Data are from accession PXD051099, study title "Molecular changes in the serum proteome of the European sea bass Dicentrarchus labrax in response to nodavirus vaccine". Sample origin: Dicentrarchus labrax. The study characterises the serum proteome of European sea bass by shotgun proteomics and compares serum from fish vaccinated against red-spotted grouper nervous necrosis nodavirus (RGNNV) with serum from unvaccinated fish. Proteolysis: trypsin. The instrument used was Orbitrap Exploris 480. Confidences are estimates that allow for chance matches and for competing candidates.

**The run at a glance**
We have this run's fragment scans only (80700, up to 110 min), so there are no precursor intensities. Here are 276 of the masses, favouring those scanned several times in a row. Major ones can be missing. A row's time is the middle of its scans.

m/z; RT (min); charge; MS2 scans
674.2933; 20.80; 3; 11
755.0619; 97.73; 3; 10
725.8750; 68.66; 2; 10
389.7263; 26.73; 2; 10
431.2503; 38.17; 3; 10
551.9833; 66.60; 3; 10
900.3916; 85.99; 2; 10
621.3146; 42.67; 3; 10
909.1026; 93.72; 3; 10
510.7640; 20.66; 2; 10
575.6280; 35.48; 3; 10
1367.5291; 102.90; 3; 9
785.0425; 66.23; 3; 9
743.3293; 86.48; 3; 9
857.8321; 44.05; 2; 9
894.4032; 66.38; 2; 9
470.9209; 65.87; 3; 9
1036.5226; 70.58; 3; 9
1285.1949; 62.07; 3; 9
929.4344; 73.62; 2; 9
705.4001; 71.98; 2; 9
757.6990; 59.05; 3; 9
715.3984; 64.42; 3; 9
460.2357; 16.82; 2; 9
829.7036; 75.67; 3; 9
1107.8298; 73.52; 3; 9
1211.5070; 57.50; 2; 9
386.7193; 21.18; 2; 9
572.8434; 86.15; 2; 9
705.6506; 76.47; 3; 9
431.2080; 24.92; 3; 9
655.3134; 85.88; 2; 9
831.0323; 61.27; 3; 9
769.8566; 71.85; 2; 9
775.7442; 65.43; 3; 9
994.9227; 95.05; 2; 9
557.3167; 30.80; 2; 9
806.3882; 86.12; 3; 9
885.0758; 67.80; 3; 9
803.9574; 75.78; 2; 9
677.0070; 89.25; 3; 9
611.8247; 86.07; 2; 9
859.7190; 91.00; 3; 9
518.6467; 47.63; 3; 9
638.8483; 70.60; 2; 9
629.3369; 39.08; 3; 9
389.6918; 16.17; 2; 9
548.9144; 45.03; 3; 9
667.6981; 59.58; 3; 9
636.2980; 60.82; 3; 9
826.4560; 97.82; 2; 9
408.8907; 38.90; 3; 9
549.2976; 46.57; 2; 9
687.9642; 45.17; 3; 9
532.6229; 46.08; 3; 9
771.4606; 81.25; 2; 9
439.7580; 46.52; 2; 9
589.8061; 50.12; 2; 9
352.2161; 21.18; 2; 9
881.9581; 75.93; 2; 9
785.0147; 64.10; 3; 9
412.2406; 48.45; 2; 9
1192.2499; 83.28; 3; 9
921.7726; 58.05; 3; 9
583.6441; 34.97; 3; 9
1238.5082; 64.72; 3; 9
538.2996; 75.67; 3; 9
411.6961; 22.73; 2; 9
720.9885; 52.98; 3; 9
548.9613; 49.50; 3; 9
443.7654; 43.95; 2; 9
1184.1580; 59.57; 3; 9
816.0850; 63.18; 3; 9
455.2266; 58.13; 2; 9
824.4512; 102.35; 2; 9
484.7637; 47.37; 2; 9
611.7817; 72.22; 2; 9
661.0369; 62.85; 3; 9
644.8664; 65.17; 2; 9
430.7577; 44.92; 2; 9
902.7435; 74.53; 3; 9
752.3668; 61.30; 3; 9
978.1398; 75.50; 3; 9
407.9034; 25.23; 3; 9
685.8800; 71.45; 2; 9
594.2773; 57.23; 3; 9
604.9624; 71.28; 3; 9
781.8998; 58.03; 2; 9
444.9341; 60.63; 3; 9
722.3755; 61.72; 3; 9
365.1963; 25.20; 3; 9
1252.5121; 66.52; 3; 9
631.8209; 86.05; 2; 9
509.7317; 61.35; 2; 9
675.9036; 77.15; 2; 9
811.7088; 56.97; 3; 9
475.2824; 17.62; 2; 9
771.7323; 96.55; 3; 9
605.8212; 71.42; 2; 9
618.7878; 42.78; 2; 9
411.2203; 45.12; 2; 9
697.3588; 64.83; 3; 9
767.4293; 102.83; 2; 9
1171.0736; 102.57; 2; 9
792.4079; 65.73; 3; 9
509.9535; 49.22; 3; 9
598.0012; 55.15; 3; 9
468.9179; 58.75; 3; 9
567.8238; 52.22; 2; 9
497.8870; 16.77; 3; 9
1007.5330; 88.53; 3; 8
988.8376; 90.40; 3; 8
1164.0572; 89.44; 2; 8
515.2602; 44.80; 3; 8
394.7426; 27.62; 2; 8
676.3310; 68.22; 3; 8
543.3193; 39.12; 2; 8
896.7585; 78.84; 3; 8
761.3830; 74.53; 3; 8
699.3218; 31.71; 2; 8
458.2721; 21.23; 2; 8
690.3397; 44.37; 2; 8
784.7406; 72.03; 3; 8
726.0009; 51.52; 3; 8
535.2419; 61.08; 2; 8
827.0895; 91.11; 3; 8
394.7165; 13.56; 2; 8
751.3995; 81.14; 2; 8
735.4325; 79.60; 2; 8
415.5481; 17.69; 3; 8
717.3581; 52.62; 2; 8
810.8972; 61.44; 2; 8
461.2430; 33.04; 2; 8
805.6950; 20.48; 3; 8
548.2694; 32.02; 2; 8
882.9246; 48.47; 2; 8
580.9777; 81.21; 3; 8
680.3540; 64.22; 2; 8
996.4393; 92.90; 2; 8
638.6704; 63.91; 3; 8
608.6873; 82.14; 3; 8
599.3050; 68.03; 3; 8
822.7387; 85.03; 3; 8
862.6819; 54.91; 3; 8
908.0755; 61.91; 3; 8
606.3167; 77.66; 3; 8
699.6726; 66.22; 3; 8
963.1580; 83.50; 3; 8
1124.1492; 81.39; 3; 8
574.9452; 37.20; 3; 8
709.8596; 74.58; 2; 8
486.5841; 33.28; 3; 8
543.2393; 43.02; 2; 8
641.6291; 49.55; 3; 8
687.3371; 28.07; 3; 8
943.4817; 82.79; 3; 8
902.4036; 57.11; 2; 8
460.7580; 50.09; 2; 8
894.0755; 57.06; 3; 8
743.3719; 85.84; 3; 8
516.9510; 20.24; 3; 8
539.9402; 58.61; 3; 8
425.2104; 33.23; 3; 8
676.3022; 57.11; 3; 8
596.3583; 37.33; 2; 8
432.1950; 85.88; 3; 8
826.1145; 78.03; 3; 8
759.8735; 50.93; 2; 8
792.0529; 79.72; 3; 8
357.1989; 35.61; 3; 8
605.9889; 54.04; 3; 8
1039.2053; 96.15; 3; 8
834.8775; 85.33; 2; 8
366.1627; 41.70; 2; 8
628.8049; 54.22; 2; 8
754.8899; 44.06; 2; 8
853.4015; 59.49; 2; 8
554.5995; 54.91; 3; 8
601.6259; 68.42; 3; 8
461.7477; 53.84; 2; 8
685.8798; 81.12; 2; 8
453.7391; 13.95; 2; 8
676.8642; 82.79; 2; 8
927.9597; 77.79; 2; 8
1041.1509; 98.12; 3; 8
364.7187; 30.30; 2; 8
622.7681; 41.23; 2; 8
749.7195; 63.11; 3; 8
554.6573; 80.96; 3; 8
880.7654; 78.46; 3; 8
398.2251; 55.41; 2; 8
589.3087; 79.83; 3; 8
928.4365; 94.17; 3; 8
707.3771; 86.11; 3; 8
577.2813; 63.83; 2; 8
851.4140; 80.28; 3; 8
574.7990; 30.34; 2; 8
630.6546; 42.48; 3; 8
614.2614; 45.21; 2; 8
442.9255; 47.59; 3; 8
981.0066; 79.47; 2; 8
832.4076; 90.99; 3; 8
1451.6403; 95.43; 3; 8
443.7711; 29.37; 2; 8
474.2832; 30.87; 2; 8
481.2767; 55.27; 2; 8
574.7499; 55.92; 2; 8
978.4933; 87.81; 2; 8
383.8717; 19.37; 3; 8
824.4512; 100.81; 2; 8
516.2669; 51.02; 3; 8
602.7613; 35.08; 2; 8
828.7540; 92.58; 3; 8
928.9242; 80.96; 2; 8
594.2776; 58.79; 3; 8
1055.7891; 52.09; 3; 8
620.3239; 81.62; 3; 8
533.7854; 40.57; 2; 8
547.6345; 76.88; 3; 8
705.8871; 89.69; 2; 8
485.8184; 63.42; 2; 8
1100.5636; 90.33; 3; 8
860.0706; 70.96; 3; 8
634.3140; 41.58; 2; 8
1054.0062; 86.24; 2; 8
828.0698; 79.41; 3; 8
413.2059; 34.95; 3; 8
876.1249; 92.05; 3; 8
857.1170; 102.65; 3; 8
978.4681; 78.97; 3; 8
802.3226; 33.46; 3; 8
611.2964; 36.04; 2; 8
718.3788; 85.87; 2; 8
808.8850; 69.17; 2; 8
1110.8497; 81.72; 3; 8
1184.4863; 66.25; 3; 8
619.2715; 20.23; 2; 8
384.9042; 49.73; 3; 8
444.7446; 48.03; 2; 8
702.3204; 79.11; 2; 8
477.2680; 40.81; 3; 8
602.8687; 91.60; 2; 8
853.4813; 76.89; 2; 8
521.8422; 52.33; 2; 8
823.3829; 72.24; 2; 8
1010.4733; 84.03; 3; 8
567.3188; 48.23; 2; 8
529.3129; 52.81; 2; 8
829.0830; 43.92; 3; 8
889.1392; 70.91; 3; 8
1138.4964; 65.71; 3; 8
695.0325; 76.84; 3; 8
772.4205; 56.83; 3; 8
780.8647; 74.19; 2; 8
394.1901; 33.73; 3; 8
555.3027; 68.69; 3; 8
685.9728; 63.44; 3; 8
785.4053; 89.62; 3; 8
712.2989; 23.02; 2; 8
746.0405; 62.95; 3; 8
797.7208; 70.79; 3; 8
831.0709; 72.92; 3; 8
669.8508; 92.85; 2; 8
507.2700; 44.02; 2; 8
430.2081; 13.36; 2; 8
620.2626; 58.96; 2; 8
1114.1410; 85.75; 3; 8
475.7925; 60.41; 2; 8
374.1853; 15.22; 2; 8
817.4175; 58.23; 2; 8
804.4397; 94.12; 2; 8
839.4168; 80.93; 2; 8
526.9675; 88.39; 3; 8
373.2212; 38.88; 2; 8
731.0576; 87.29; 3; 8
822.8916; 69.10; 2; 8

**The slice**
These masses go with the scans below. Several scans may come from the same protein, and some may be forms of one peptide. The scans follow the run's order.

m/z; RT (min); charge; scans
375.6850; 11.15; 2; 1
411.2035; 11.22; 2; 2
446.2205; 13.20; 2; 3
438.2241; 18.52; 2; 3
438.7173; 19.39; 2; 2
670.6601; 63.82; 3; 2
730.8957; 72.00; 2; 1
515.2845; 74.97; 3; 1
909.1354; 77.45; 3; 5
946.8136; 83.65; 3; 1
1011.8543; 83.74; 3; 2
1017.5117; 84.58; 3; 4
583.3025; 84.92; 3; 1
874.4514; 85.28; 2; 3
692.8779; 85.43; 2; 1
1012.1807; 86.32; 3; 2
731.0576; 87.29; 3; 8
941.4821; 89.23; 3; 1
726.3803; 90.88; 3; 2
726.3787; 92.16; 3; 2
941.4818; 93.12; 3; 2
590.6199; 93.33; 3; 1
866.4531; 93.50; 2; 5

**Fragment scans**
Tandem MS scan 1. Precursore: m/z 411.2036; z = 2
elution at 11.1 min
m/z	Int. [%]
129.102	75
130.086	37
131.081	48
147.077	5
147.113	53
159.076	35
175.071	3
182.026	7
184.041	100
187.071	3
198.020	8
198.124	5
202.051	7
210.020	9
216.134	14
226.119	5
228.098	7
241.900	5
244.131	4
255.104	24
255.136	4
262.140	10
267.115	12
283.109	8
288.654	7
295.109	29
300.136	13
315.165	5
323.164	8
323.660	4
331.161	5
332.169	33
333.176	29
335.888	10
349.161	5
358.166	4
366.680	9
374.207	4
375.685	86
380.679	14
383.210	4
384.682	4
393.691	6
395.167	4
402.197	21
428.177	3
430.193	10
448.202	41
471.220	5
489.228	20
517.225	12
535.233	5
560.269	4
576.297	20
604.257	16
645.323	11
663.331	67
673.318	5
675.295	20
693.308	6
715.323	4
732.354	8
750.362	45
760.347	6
Proposed peptides:
* ASSKDADK | 99%
Source protein: Vitellogenin domain-containing protein (apobb.1, A0A8C4GX89)
Fragment ions: 375.685 = y7++, 129.102 = y1-H2O, 663.331 = y6, 147.113 = y1, 131.081 = a2, 750.362 = y7, 448.202 = y4, 130.086 = y1-NH3, 159.076 = b2, 332.169 = y6++, 333.176 = y3, 402.197 = precursor-H2O++, 489.228 = b5, 576.297 = y5, 675.295 = b7, 216.134 = internal-SK, 645.323 = y6-H2O, 430.193 = y4-H2O, 262.140 = y2, 366.680 = y7-H2O++, 323.164 = y6-H2O++, 732.354 = y7-H2O, 228.098 = b3-H2O, 288.654 = y5++, 331.161 = internal-SKD, 147.077 = internal-SS-CO, 198.124 = internal-SK-H2O, 471.220 = b5-H2O, 315.165 = y3-H2O, 323.660 = y6-NH3++, 560.269 = b6, 374.207 = b4, 244.131 = y2-H2O, 175.071 = internal-SS, 187.071 = internal-DA

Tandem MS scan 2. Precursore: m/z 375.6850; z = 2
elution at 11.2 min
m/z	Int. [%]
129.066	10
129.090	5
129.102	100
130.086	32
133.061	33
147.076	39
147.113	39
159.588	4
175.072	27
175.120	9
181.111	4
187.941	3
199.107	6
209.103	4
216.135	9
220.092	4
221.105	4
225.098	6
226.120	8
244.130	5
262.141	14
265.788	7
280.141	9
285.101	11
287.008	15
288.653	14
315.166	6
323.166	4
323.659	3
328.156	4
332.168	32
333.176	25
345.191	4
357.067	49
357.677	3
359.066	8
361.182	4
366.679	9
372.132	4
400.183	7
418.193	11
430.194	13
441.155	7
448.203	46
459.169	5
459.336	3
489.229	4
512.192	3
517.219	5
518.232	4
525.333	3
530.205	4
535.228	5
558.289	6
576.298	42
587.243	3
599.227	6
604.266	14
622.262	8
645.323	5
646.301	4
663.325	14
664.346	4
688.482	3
Compared with scan 1, this peptide measures about 71.04 Da lighter. Recurring here: that scan's y1, y2, y3, y4, y5, y5++, y6 and y6++. Moved by the same mass: that scan's b5 to 418.193 (b4 here), b6 to 489.229 (b5 here).
Proposed peptides:
* SSKDADK | 99%
Source protein: Vitellogenin domain-containing protein (apobb.1, A0A8C4GX89)
Fragment ions: 129.102 = y1-H2O, 448.203 = y4, 576.298 = y5, 147.113 = y1, 147.076 = a2, 130.086 = y1-NH3, 332.168 = y6++, 175.072 = b2, 333.176 = y3, 288.653 = y5++, 663.325 = y6, 262.141 = y2, 430.194 = y4-H2O, 418.193 = b4, 366.679 = precursor-H2O++, 216.135 = internal-SK, 280.141 = y5-NH3++, 400.183 = b4-H2O, 558.289 = y5-H2O, 315.166 = y3-H2O, 244.130 = y2-H2O, 645.323 = y6-H2O, 646.301 = y6-NH3, 323.166 = y6-H2O++, 489.229 = b5, 323.659 = y6-NH3++

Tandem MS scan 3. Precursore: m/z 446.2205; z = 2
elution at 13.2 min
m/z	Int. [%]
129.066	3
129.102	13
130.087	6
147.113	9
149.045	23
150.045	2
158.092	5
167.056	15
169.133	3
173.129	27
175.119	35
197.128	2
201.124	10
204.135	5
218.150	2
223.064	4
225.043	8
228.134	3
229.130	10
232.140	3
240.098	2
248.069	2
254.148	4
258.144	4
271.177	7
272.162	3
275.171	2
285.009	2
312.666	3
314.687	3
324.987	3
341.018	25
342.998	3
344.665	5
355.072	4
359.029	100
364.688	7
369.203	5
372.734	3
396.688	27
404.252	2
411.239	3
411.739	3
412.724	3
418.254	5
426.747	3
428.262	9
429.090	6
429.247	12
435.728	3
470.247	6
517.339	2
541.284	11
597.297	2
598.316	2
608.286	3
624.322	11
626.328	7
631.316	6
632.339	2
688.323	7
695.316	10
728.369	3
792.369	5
Proposed peptides:
* VPSQM(+15.99)SAR | 99%
Source protein: Vitellogenin domain-containing protein (apobb.1, A0A8C4GX89)
Fragment ions: 175.119 = y1, 396.688 = y7++, 229.130 = y2-NH3, 695.316 = y6, 364.688 = y7-CH4SO++, 631.316 = y6-CH4SO, 158.092 = y1-NH3, 792.369 = y7, 728.369 = y7-CH4SO, 169.133 = a2, 608.286 = y5, 197.128 = b2
Likely co-fragmented peptide: SLM(+15.99)ATHGR, charge 2, m/z 444.72; its peaks: 201.124 = b2, 232.140 = y2, 369.203 = y3, 470.247 = y4, 541.284 = y5, 688.323 = y6

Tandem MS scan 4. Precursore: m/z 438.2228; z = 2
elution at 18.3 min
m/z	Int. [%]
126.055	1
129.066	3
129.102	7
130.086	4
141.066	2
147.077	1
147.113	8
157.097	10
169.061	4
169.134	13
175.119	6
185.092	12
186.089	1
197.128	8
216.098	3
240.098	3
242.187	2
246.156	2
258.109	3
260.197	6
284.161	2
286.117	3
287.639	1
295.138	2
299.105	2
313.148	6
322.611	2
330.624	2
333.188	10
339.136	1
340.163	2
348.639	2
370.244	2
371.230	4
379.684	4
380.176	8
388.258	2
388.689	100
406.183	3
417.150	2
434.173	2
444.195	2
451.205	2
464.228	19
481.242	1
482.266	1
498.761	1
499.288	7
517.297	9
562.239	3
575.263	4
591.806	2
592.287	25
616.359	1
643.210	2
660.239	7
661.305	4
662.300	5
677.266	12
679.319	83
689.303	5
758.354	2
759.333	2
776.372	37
Compared with scan 3, the neutral mass is about 16.00 Da lighter. Recurring here: that scan's b2 and y1. Shifted by that mass, divided by the ion's charge: that scan's y5 to 592.287, y6 to 679.319, y7 to 776.372, y7++ to 388.689.
Proposed peptides:
* VPSQMSAR | 99%
Source protein: Vitellogenin domain-containing protein (apobb.1, A0A8C4GX89)
Fragment ions: 388.689 = y7++, 679.319 = y6, 776.372 = y7, 592.287 = y5, 464.228 = y4, 169.134 = a2, 185.092 = internal-PS, 157.097 = internal-PS-CO, 333.188 = y3, 197.128 = b2, 380.176 = y7-NH3++, 313.148 = internal-PSQ, 175.119 = y1, 379.684 = y7-H2O++, 661.305 = y6-H2O, 575.263 = y5-NH3, 216.098 = internal-SQ, 434.173 = internal-SQMS, 295.138 = internal-PSQ-H2O, 340.163 = y6++, 246.156 = y2, 284.161 = b3, 758.354 = y7-H2O, 287.639 = y5-H2O++

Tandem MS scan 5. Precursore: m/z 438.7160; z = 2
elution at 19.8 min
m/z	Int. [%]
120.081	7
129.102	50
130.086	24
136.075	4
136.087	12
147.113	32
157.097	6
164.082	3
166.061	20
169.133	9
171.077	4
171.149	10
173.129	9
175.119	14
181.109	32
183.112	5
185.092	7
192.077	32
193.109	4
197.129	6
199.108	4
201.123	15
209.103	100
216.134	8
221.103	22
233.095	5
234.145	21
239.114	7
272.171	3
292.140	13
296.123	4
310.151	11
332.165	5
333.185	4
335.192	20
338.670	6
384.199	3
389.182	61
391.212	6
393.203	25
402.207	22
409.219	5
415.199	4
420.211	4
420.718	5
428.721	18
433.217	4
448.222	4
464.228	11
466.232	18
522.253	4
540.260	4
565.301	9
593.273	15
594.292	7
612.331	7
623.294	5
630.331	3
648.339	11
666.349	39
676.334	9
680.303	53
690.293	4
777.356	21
Against scan 4, this peptide measures about 0.99 Da heavier. The peaks in common include that scan's b2, y1, y3 and y4. Shifted by that mass, divided by the ion's charge: that scan's y5 to 593.273, y6 to 680.303, y7 to 777.356, y7++ to 389.182.
Proposed peptides:
* VPSQ(+0.98)MSAR | 99%
Source protein: Vitellogenin domain-containing protein (apobb.1, A0A8C4GX89)
Fragment ions: 389.182 = y7++, 680.303 = y6, 777.356 = y7, 593.273 = y5, 175.119 = y1, 464.228 = y4, 169.133 = a2, 197.129 = b2, 333.185 = y3

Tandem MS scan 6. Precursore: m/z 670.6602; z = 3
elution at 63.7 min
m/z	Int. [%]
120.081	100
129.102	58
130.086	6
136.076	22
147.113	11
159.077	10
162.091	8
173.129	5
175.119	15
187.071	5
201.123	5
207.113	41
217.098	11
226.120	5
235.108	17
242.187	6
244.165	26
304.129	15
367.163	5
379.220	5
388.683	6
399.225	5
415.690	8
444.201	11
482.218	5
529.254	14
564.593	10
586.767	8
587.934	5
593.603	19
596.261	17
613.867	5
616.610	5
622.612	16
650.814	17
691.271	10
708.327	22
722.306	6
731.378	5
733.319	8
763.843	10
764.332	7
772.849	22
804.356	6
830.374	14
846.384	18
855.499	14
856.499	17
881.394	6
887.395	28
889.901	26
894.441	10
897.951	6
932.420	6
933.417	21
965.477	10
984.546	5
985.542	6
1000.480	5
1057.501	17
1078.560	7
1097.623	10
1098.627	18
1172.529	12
Proposed peptides:
* DADKM(+15.99)NLQIAYNMEIPK | 99%
Source protein: Vitellogenin domain-containing protein (apobb.1, A0A8C4GX89)
Fragment ions: 129.102 = y1-H2O, 244.165 = y2, 136.076 = immonium Y, 147.113 = y1, 965.477 = y8, 159.077 = a2, 691.271 = b6, 894.441 = y7, 1078.560 = y9, 130.086 = y1-NH3, 804.356 = b7, 932.420 = b8, 187.071 = b2, 731.378 = y6

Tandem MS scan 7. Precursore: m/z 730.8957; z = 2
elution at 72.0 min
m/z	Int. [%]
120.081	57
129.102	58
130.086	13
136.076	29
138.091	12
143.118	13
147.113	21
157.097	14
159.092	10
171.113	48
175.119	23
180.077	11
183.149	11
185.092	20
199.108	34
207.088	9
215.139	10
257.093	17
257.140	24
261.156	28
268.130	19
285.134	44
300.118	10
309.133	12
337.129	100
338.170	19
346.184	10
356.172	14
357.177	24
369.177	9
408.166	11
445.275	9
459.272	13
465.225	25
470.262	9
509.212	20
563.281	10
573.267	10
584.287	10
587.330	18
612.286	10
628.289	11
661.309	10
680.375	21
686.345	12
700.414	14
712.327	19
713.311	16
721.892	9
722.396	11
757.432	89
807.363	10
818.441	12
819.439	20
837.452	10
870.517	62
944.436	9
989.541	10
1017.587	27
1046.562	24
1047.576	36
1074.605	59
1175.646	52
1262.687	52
Proposed peptides:
* TPSTGFLGLQLNGR | 99%
Source protein: Vitellogenin domain-containing protein (apobb.1, A0A8C4GX89)
Fragment ions: 757.432 = y7, 870.517 = y8, 1074.605 = y10, 120.081 = immonium F, 1262.687 = y12, 1175.646 = y11, 171.113 = a2, 199.108 = b2, 1017.587 = y9, 175.119 = y1, 680.375 = y13++, 185.092 = internal-PS, 268.130 = b3-H2O, 587.330 = y5, 157.097 = internal-PS-CO, 700.414 = y6, 459.272 = y4, 686.345 = b7-H2O, 722.396 = precursor-H2O++ M+1, 346.184 = y3, 573.267 = b6-H2O, 721.892 = precursor-H2O++, 369.177 = b4-H2O

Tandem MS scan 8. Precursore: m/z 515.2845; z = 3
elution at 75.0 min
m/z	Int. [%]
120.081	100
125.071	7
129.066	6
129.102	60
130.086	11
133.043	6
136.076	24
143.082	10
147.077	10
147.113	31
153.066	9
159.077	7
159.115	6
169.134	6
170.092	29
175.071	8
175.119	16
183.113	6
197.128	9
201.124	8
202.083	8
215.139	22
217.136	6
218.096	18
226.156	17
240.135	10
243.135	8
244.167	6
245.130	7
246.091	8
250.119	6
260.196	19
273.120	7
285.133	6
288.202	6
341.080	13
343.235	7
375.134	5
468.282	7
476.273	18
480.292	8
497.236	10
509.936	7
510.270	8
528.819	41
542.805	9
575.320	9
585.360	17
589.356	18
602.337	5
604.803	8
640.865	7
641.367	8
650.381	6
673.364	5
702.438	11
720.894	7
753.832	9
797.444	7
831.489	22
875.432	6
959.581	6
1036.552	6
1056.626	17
Proposed peptides:
* NMEIPKEILSELK | 99%
Source protein: Vitellogenin domain-containing protein (apobb.1, A0A8C4GX89)
Fragment ions: 129.102 = y1-H2O, 528.819 = y9++, 147.113 = y1, 831.489 = y7, 260.196 = y2, 589.356 = y5, 476.273 = y4, 218.096 = a2, 585.360 = y10++, 1056.626 = y9, 702.438 = y6, 130.086 = y1-NH3, 641.367 = y11-NH3++, 246.091 = b2, 480.292 = y8++, 468.282 = internal-EIPK, 640.865 = y11-H2O++, 959.581 = y8, 375.134 = b3

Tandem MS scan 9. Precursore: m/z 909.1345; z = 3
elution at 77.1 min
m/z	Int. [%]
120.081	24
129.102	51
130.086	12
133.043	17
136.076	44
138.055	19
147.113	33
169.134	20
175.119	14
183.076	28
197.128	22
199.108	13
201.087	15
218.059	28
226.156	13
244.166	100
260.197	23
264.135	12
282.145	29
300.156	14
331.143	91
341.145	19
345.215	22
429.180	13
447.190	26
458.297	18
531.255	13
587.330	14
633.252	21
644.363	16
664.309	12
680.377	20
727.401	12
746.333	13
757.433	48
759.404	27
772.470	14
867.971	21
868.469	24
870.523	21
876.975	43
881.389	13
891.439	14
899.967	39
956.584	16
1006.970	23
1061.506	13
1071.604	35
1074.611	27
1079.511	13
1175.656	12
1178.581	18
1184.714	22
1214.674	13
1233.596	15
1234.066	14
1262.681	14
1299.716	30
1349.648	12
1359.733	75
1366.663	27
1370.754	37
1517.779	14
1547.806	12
Relative to scan 7, this peptide measures about 1264.60 Da heavier. Recurring here: that scan's y1, y5, y7, y8, y10, y11, y12 and y13++.
Proposed peptides:
* YTAGRDGISASVSTPSTGFLGLQLNGR | 90%
Source protein: Vitellogenin domain-containing protein (apobb.1, A0A8C4GX89)
Fragment ions: 1359.733 = y13, 757.433 = y7, 136.076 = immonium Y, 1366.663 = b14, 1074.611 = y10, 120.081 = immonium F, 870.523 = y8, 680.377 = y13++, 1178.581 = b12, 1262.681 = y12, 175.119 = y1, 587.330 = y5, 1061.506 = b11-H2O, 531.255 = b11-H2O++, 1079.511 = b11, 1349.648 = b14-NH3, 664.309 = b6, 1175.656 = y11, 1547.806 = y15

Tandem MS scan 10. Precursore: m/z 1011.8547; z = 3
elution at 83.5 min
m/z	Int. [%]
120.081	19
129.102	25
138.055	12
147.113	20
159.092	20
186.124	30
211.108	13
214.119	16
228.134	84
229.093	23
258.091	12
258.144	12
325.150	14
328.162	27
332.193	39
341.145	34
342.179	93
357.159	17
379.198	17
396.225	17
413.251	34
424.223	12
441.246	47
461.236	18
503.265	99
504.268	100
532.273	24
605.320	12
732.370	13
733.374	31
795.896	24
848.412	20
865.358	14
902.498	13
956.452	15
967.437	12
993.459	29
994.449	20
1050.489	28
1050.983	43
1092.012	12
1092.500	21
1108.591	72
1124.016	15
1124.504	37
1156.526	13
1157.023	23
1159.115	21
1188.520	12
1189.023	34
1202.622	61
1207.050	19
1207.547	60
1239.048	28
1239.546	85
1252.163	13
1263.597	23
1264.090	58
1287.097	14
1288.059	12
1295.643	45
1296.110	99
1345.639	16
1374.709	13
Proposed peptides:
* DGISASVSTPSTGFLGLQLNGRVPSQMSAR | 60%
Source protein: Vitellogenin domain-containing protein (apobb.1, A0A8C4GX89), if the peptide is right
Fragment ions: 1108.591 = y21++, 1202.622 = y11, 1159.115 = y22++, 120.081 = immonium F, 1252.163 = y24++, 1374.709 = y27++, 258.144 = a3
Likely co-fragmented peptide: LNNVLTEMGMTDM(+15.99)FGDRADLSGIAEGQK, charge 3, m/z 1010.47; its peaks: 147.113 = y1, 228.134 = b2, 332.193 = y3, 342.179 = b3, 441.246 = b4, 461.236 = y4, 532.273 = y5, 902.498 = y9

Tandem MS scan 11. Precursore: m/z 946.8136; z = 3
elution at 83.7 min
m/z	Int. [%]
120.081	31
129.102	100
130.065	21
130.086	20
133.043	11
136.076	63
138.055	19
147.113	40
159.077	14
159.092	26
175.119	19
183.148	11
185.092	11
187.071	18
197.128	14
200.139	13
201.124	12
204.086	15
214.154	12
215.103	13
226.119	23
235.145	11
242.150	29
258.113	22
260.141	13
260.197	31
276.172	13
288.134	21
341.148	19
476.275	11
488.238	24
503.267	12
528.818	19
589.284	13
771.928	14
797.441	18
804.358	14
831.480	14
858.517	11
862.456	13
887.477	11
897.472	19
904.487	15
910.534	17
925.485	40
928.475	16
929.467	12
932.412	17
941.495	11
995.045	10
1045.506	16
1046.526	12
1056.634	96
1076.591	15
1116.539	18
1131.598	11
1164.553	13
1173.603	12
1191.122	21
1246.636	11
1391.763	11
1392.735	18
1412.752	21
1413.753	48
Relative to scan 6, this peptide measures about 828.46 Da heavier. Shared peaks include scan 6's b2, b7, b8 and y1.
Proposed peptides:
* DADKM(+15.99)NLQIAYNM(+15.99)EIPKEILSELK | 90%
Source protein: Vitellogenin domain-containing protein (apobb.1, A0A8C4GX89)
Fragment ions: 129.102 = y1-H2O, 1056.634 = y9, 136.076 = immonium Y, 147.113 = y1, 925.485 = precursor-CH4SO+++, 260.197 = y2, 130.086 = y1-NH3, 897.472 = y15++, 528.818 = y9++, 187.071 = b2, 1116.539 = b10, 932.412 = b8, 1045.506 = b9, 831.480 = y7, 159.077 = a2, 804.358 = b7, 503.267 = internal-KM(+15.99)NL, 476.275 = y4, 1131.598 = y19++

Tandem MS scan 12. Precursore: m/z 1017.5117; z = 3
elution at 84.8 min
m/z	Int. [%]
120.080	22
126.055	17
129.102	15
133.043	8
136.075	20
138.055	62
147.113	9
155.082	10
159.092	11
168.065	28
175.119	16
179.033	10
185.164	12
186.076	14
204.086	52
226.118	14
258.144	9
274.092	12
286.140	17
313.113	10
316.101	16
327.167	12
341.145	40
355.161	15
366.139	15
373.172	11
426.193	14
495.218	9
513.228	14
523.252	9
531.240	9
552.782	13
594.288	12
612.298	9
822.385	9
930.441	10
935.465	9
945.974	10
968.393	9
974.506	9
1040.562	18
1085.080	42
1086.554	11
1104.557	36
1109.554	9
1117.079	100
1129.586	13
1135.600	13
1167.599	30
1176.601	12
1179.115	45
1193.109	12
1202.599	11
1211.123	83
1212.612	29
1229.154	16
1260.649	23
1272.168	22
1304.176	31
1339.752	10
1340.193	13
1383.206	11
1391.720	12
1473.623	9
Proposed peptides:
* DGISASVSTPSTGFLGLQLN(+0.98)GRVPSQM(+15.99)SAR | 85%
Source protein: Vitellogenin domain-containing protein (apobb.1, A0A8C4GX89)
Fragment ions: 1117.079 = y21++, 1211.123 = y23++, 1179.115 = y23-CH4SO++, 1085.080 = y21-CH4SO++, 1104.557 = y10, 1304.176 = y25++, 1167.599 = y22++, 1260.649 = y24++, 1272.168 = y25-CH4SO++, 120.080 = immonium F, 1040.562 = y10-CH4SO, 286.140 = b3, 175.119 = y1, 355.161 = b4-H2O, 426.193 = b5-H2O, 513.228 = b6-H2O, 552.782 = y10++, 1135.600 = y22-CH4SO++, 1086.554 = y10-H2O, 1383.206 = y27++, 1202.599 = y23-NH3++, 373.172 = b4, 258.144 = a3, 974.506 = y18++, 612.298 = b7-H2O, 531.240 = b6

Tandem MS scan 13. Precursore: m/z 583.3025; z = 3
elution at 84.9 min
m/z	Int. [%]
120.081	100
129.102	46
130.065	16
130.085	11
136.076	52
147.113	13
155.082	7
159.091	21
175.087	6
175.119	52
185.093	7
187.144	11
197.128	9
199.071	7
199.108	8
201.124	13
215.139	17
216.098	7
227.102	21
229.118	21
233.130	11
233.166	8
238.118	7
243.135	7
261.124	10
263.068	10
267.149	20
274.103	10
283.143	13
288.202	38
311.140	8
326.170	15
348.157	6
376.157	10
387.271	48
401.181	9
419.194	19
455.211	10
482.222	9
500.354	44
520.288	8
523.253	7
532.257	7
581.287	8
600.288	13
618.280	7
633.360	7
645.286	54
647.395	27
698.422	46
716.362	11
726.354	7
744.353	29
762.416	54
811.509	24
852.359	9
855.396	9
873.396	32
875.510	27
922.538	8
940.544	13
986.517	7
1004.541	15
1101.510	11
Proposed peptides:
* YPSAPEVELDM(+15.99)LVIR | 98%
Source protein: Vitellogenin domain-containing protein (apobb.1, A0A8C4GX89)
Fragment ions: 645.286 = b6, 762.416 = y6, 136.076 = immonium Y, 175.119 = y1, 387.271 = y3, 698.422 = y6-CH4SO, 500.354 = y4, 288.202 = y2, 873.396 = b8, 744.353 = b7, 875.510 = y7, 647.395 = y5, 227.102 = internal-PE, 229.118 = internal-EV, 419.194 = b4, 215.139 = internal-EL-CO, 1004.541 = y8, 326.170 = internal-PEV, 201.124 = internal-EV-CO, 940.544 = y8-CH4SO, 1101.510 = b10, 716.362 = a7, 233.130 = a2, 263.068 = internal-DM(+15.99), 455.211 = internal-PEVE, 261.124 = b2, 401.181 = b4-H2O, 482.222 = internal-PSAPE, 855.396 = b8-H2O, 199.108 = internal-PE-CO, 185.093 = internal-PS, 243.135 = internal-EL, 726.354 = b7-H2O, 348.157 = b3

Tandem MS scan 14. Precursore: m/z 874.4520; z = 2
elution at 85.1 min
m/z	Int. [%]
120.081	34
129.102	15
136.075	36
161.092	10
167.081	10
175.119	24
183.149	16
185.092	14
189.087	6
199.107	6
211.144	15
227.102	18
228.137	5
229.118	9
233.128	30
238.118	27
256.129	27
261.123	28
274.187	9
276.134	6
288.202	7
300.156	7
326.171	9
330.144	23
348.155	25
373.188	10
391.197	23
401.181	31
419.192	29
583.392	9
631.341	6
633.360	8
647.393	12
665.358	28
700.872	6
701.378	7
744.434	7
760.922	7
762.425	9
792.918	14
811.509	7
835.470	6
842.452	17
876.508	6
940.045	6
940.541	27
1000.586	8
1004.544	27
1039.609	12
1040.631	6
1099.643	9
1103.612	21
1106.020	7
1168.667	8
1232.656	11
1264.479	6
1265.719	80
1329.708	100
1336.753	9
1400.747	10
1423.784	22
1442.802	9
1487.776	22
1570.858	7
The same neutral mass as scan 13, at another charge and at about the same time. The peaks in common include scan 13's b2, b3, b4, y1, y2, y5 and y8.
Proposed peptides:
* YPSAPEVELDM(+15.99)LVIR | 99%
Source protein: Vitellogenin domain-containing protein (apobb.1, A0A8C4GX89)
Fragment ions: 1329.708 = y11, 136.075 = immonium Y, 401.181 = b4-H2O, 233.128 = a2, 419.192 = b4, 665.358 = y11++, 261.123 = b2, 940.541 = y8-CH4SO, 1004.544 = y8, 238.118 = internal-PSA-H2O, 256.129 = internal-PSA, 348.155 = b3, 175.119 = y1, 391.197 = a4, 330.144 = b3-H2O, 1487.776 = y13, 1423.784 = y13-CH4SO, 1103.612 = y9, 227.102 = internal-PE, 842.452 = precursor-CH4SO++, 792.918 = y14++, 185.092 = internal-PS, 647.393 = y5, 1039.609 = y9-CH4SO, 1232.656 = y10, 167.081 = internal-PS-H2O, 1400.747 = y12, 326.171 = internal-PEV, 229.118 = internal-EV, 1336.753 = y12-CH4SO, 583.392 = y5-CH4SO, 633.360 = y11-CH4SO++, 288.202 = y2, 701.378 = y12++ M+1, 760.922 = y14-CH4SO++, 700.872 = y12++, 199.107 = internal-PE-CO

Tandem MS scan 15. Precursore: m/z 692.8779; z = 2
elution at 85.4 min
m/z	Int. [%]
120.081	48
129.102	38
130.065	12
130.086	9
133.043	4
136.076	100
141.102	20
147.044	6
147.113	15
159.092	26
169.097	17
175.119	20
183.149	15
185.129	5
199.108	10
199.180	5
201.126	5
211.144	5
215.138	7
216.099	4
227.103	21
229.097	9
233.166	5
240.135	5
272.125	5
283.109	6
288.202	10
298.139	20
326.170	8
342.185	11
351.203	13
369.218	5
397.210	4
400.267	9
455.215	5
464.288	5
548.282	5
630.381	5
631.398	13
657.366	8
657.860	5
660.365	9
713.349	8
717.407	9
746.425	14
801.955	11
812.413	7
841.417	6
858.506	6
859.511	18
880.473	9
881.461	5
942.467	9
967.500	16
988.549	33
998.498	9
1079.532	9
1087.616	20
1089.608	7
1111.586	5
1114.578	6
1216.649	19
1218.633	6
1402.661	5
Proposed peptides:
* APEVELDMLVIR | 99%
Source protein: Vitellogenin domain-containing protein (apobb.1, A0A8C4GX89)
Fragment ions: 988.549 = y8, 1087.616 = y9, 175.119 = y1, 141.102 = a2, 298.139 = b3, 1216.649 = y10, 859.511 = y7, 169.097 = b2, 746.425 = y6, 631.398 = y5, 288.202 = y2, 998.498 = b9, 1079.532 = b10-H2O, 326.170 = internal-PEV, 657.366 = y11++, 455.215 = internal-PEVE, 397.210 = b4

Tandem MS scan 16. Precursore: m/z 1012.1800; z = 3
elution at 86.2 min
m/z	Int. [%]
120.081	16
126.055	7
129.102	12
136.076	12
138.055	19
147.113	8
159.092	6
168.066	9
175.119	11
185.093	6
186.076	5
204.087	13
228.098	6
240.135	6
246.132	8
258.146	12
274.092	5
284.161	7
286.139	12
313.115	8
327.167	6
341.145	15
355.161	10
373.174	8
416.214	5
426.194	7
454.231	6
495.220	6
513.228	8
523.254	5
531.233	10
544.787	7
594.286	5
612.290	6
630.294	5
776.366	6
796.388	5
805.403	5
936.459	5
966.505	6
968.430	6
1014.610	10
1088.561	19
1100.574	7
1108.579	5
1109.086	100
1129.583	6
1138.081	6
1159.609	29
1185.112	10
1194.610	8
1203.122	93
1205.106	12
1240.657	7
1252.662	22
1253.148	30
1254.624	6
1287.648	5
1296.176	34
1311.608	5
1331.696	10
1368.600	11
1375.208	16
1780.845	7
Relative to scan 12, this peptide measures about 16.00 Da lighter. The peaks in common include scan 12's b3, b4, b6 and y1. Moved by the same mass, divided by the ion's charge: that scan's y10 to 1088.561, y10++ to 544.787, y18++ to 966.505, y21++ to 1109.086, y22++ to 1159.609.
Proposed peptides:
* DGISASVSTPSTGFLGLQLN(+0.98)GRVPSQMSAR | 90%
Source protein: Vitellogenin domain-containing protein (apobb.1, A0A8C4GX89)
Fragment ions: 1109.086 = y21++, 1203.122 = y23++, 1296.176 = y25++, 1159.609 = y22++, 1252.662 = y24++, 1088.561 = y10, 120.081 = immonium F, 1375.208 = y27++, 286.139 = b3, 258.146 = a3, 175.119 = y1, 355.161 = b4-H2O, 531.233 = b6, 1331.696 = y26++, 1194.610 = y23-NH3++, 513.228 = b6-H2O, 373.174 = b4, 426.194 = b5-H2O, 544.787 = y10++, 284.161 = internal-VPS, 1100.574 = y21-NH3++, 776.366 = y7, 612.290 = b7-H2O, 185.093 = internal-PS, 966.505 = y18++, 1287.648 = y25-NH3++

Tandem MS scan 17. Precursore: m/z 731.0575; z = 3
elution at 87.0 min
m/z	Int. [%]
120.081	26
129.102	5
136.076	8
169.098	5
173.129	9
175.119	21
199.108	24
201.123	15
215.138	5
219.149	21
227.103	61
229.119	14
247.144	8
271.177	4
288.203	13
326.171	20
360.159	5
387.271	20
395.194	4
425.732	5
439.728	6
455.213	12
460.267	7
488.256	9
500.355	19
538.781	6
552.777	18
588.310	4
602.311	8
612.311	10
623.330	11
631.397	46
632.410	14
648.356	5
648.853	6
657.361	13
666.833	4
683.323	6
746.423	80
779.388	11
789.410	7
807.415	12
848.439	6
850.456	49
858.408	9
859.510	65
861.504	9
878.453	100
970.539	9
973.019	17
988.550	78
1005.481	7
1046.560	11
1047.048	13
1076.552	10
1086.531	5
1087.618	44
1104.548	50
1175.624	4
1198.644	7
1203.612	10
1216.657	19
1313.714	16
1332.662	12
Relative to scan 15, this peptide measures about 806.41 Da heavier. The peaks in common include that scan's y2, y5, y6, y7, y8, y9, y10 and y11++. Shifted by that mass: that scan's b3 to 1104.548 (b10 here), b4 to 1203.612 (b11 here).
Proposed peptides:
* VFGRYPSAPEVELDMLVIR | 99%
Source protein: Vitellogenin domain-containing protein (apobb.1, A0A8C4GX89)
Fragment ions: 878.453 = b8, 746.423 = y6, 988.550 = y8, 859.510 = y7, 227.103 = internal-PE, 1104.548 = b10, 850.456 = a8, 631.397 = y5, 1087.618 = y9, 120.081 = immonium F, 199.108 = internal-PE-CO, 175.119 = y1, 219.149 = a2, 326.171 = internal-PEV, 387.271 = y3, 1216.657 = y10, 500.355 = y4, 552.777 = b10++, 973.019 = y17++, 1313.714 = y11, 201.123 = internal-EV-CO, 229.119 = internal-EV, 657.361 = y11++, 288.203 = y2, 455.213 = internal-PEVE, 807.415 = b7, 1332.662 = b12, 623.330 = b5, 1203.612 = b11, 1076.552 = a10, 970.539 = y8-H2O, 488.256 = b9++, 602.311 = b11++, 247.144 = b2, 136.076 = immonium Y, 460.267 = b4, 1198.644 = y10-H2O, 789.410 = b7-H2O, 648.853 = y11-NH3++, 683.323 = internal-PEVELD, 439.728 = b8++, 360.159 = internal-LDM, 648.356 = y11-H2O++, 169.098 = internal-AP, 1086.531 = b10-H2O, 271.177 = y2-NH3, 1175.624 = a11, 666.833 = b12++

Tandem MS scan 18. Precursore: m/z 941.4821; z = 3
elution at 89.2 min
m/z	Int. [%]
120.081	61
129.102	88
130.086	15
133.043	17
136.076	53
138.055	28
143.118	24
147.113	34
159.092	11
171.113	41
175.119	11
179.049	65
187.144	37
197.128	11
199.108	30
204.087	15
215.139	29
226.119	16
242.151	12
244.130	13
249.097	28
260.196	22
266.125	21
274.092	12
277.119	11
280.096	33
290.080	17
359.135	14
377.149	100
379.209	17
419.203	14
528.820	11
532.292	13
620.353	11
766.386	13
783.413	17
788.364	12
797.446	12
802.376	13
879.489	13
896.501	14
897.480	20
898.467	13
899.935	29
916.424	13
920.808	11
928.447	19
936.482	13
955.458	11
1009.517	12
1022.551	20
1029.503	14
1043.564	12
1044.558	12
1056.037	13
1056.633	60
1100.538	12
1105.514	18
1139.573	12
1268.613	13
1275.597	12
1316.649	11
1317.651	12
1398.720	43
Relative to scan 11, this peptide measures about 15.99 Da lighter. The peaks in common include scan 11's y1, y2, y9, y9++ and y15++. Moved by the same mass: scan 11's b7 to 788.364, b8 to 916.424, b9 to 1029.503, b10 to 1100.538.
Proposed peptides:
* DADKMNLQIAYNM(+15.99)EIPKEILSELK | 90%
Source protein: Vitellogenin domain-containing protein (apobb.1, A0A8C4GX89)
Fragment ions: 129.102 = y1-H2O, 1056.633 = y9, 136.076 = immonium Y, 147.113 = y1, 260.196 = y2, 897.480 = y15++, 130.086 = y1-NH3, 1029.503 = b9, 916.424 = b8, 1100.538 = b10, 788.364 = b7, 1009.517 = y17-NH3++, 528.820 = y9++

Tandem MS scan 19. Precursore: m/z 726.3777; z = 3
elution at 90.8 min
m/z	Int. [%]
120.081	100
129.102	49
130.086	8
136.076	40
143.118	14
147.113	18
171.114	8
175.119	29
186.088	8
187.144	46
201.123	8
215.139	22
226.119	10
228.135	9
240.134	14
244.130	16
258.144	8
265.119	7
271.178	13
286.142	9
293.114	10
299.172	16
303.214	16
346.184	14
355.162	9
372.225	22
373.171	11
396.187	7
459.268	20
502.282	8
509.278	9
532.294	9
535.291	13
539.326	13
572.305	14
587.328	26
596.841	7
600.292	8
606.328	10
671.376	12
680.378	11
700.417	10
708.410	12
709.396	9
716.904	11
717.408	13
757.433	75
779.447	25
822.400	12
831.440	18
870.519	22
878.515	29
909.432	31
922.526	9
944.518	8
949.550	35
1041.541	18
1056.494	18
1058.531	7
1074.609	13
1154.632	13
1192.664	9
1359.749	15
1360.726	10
Against scan 9, this peptide measures about 548.27 Da lighter. The peaks in common include scan 9's y1, y5, y7, y8, y10, y13 and y13++.
Proposed peptides:
* DGISASVSTPSTGFLGLQLNGR | 99%
Source protein: Vitellogenin domain-containing protein (apobb.1, A0A8C4GX89)
Fragment ions: 120.081 = immonium F, 757.433 = y7, 175.119 = y1, 587.328 = y5, 870.519 = y8, 459.268 = y4, 299.172 = internal-GLQ, 1359.749 = y13, 346.184 = y3, 1074.609 = y10, 671.376 = y13-H2O++, 680.378 = y13++, 373.171 = b4, 700.417 = y6, 286.142 = b3, 355.162 = b4-H2O, 258.144 = a3

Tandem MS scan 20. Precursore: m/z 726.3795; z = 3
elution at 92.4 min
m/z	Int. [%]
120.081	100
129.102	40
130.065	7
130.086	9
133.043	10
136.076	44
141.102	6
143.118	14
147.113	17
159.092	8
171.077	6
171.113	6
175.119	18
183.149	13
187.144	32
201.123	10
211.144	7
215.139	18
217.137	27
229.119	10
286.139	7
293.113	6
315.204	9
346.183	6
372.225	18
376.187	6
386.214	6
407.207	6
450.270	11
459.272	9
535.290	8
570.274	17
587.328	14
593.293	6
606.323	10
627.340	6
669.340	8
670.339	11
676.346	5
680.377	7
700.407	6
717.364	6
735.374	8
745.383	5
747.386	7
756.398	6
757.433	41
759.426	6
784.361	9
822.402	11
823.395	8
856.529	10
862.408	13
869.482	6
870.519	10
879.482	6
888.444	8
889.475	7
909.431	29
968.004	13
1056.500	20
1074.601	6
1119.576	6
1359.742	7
Same precursor as scan 19, but 2 min later. Shared peaks include that scan's y4, y5, y6, y7, y8, y10, y13 and y13++.
Proposed peptides:
* DGISASVSTPSTGFLGLQLNGR | 90%
Source protein: Vitellogenin domain-containing protein (apobb.1, A0A8C4GX89)
Fragment ions: 120.081 = immonium F, 757.433 = y7, 175.119 = y1, 587.328 = y5, 870.519 = y8, 459.272 = y4, 680.377 = y13++, 286.139 = b3, 1359.742 = y13, 700.407 = y6, 1074.601 = y10, 346.183 = y3

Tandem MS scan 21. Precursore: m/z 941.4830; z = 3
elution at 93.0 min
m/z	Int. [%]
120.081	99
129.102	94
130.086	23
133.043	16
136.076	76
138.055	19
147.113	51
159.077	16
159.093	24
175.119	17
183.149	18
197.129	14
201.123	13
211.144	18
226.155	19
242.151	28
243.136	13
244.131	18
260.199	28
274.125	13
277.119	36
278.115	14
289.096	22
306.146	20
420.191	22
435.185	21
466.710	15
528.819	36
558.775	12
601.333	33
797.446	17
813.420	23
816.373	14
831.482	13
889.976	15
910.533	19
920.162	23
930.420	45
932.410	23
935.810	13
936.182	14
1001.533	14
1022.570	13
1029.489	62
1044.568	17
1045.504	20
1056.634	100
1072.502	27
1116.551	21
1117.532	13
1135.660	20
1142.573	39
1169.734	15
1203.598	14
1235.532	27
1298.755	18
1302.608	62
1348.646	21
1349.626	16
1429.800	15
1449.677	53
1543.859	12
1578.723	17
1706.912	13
The same precursor as scan 18, but 4 min later. A modification may sit on another residue here, which would move the fragments between the two sites. Shared peaks include that scan's y1, y2, y9 and y9++.
Proposed peptides:
* DADKM(+15.99)NLQIAYNMEIPKEILSELK | 99%
Source protein: Vitellogenin domain-containing protein (apobb.1, A0A8C4GX89)
Fragment ions: 1056.634 = y9, 129.102 = y1-H2O, 136.076 = immonium Y, 147.113 = y1, 528.819 = y9++, 260.199 = y2, 130.086 = y1-NH3, 932.410 = b8, 1116.551 = b10, 1045.504 = b9, 1298.755 = y11, 159.077 = a2, 1169.734 = y10, 1429.800 = y12, 466.710 = b8++, 1001.533 = y17-NH3++, 831.482 = y7, 935.810 = precursor-NH3+++, 1706.912 = y14, 1117.532 = b19++, 558.775 = b10++, 1543.859 = y13
Likely co-fragmented peptide: SAFEFC(+57.02)IVNYEDYVK, charge 2, m/z 942.43; its peaks: 306.146 = b3, 930.420 = y7, 1029.489 = y8, 1142.573 = y9, 1302.608 = y10, 1449.677 = y11, 1578.723 = y12

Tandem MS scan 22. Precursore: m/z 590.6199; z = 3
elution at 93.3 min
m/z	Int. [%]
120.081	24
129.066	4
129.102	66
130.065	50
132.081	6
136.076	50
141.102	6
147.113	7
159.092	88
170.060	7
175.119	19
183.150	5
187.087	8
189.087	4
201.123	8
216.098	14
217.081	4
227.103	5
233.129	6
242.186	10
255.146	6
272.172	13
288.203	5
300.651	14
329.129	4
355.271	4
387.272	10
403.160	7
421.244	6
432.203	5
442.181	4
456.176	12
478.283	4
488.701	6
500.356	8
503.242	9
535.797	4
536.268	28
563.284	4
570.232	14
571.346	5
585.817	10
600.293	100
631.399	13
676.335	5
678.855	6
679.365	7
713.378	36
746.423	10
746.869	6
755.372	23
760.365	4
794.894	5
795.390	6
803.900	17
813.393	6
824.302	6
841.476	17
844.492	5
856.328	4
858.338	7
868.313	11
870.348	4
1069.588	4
Compared with scan 14, the neutral mass is about 21.95 Da heavier. The peaks in common include that scan's y1 and y2. Shifted by that mass, divided by the ion's charge: that scan's y11++ to 676.335, y14++ to 803.900.
Proposed peptides:
* YPSAPEVELDMLVIR with a calcium ion in place of two protons (+37.947 Da) (unlocalised) | 90%
Source protein: Vitellogenin domain-containing protein (apobb.1, A0A8C4GX89)
Fragment ions: 136.076 = immonium Y, 536.268 = y14+++, 755.372 = y13++, 175.119 = y1, 803.900 = y14++, 631.399 = y5, 746.423 = y6, 387.272 = y3, 500.356 = y4, 795.390 = y14-NH3++, 233.129 = a2, 794.894 = y14-H2O++, 676.335 = y11++, 288.203 = y2, 535.797 = y9-NH3++

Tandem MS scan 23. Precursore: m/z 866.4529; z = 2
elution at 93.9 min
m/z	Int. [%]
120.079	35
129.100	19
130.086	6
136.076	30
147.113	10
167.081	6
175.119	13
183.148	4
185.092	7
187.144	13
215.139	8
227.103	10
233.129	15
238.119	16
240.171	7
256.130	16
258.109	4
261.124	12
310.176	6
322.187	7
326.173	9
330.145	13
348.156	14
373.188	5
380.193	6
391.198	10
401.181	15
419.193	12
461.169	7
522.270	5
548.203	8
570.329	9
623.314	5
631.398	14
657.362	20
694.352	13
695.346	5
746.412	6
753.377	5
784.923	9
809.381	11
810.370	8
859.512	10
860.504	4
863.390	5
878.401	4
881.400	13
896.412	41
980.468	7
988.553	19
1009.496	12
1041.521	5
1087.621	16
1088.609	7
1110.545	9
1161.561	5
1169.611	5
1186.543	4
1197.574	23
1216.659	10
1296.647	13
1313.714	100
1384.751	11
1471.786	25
Against scan 13, this peptide measures about 15.99 Da lighter. Recurring here: scan 13's b2, b3, b4 and y1. Moved by the same mass: scan 13's y5 to 631.398, y7 to 859.512, y8 to 988.553.
Proposed peptides:
* YPSAPEVELDMLVIR | 99%
Source protein: Vitellogenin domain-containing protein (apobb.1, A0A8C4GX89)
Fragment ions: 1313.714 = y11, 136.076 = immonium Y, 1471.786 = y13, 657.362 = y11++, 988.553 = y8, 238.119 = internal-PSA-H2O, 256.130 = internal-PSA, 1087.621 = y9, 401.181 = b4-H2O, 233.129 = a2, 631.398 = y5, 348.156 = b3, 330.145 = b3-H2O, 175.119 = y1, 261.124 = b2, 419.193 = b4, 1384.751 = y12, 859.512 = y7, 391.198 = a4, 1216.659 = y10, 227.103 = internal-PE, 784.923 = y14++, 326.173 = internal-PEV, 185.092 = internal-PS, 167.081 = internal-PS-H2O
Likely co-fragmented peptide: TLQGAVSPM(+15.99)TDSVVSTISDATAEFR, charge 3, m/z 867.09; its peaks: 215.139 = b2, 322.187 = y2, 522.270 = y4, 570.329 = b6, 623.314 = y5, 694.352 = y6, 809.381 = y7, 896.412 = y8, 1009.496 = y9, 1110.545 = y10, 1197.574 = y11, 1296.647 = y12

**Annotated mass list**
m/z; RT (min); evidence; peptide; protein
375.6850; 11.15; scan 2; SSKDADK; apobb.1
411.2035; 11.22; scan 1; ASSKDADK; apobb.1
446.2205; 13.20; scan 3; VPSQM(+15.99)SAR; apobb.1
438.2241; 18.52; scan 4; VPSQMSAR; apobb.1
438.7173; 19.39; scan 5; VPSQ(+0.98)MSAR; apobb.1
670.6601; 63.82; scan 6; DADKM(+15.99)NLQIAYNMEIPK; apobb.1
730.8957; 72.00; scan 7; TPSTGFLGLQLNGR; apobb.1
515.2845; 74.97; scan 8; NMEIPKEILSELK; apobb.1
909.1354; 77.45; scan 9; YTAGRDGISASVSTPSTGFLGLQLNGR; apobb.1
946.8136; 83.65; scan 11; DADKM(+15.99)NLQIAYNM(+15.99)EIPKEILSELK; apobb.1
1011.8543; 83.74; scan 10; DGISASVSTPSTGFLGLQLNGRVPSQMSAR (uncertain); apobb.1, if the peptide is right
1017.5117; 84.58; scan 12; DGISASVSTPSTGFLGLQLN(+0.98)GRVPSQM(+15.99)SAR; apobb.1
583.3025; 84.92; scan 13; YPSAPEVELDM(+15.99)LVIR; apobb.1
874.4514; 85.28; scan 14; YPSAPEVELDM(+15.99)LVIR; apobb.1
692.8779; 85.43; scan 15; APEVELDMLVIR; apobb.1
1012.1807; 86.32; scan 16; DGISASVSTPSTGFLGLQLN(+0.98)GRVPSQMSAR; apobb.1
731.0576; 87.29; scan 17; VFGRYPSAPEVELDMLVIR; apobb.1
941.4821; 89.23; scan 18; DADKMNLQIAYNM(+15.99)EIPKEILSELK; apobb.1
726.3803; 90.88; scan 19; DGISASVSTPSTGFLGLQLNGR; apobb.1
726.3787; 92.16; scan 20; DGISASVSTPSTGFLGLQLNGR; apobb.1
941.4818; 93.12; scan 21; DADKM(+15.99)NLQIAYNMEIPKEILSELK; apobb.1
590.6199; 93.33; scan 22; YPSAPEVELDMLVIR plus a calcium ion in place of two protons (+37.947 Da), site not determined; apobb.1
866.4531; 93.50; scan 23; YPSAPEVELDMLVIR; apobb.1

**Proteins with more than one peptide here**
- Scans 1, 2, 3, 4, 5, 6, 7, 8, 9, 11, 12, 13, 14, 15, 16, 17, 18, 19, 20, 21, 22 and 23: 13 peptides of Vitellogenin domain-containing protein (apobb.1, A0A8C4GX89). These scans cover residues 3436-3517 of its 3807 residues. Scan 10 may belong here too.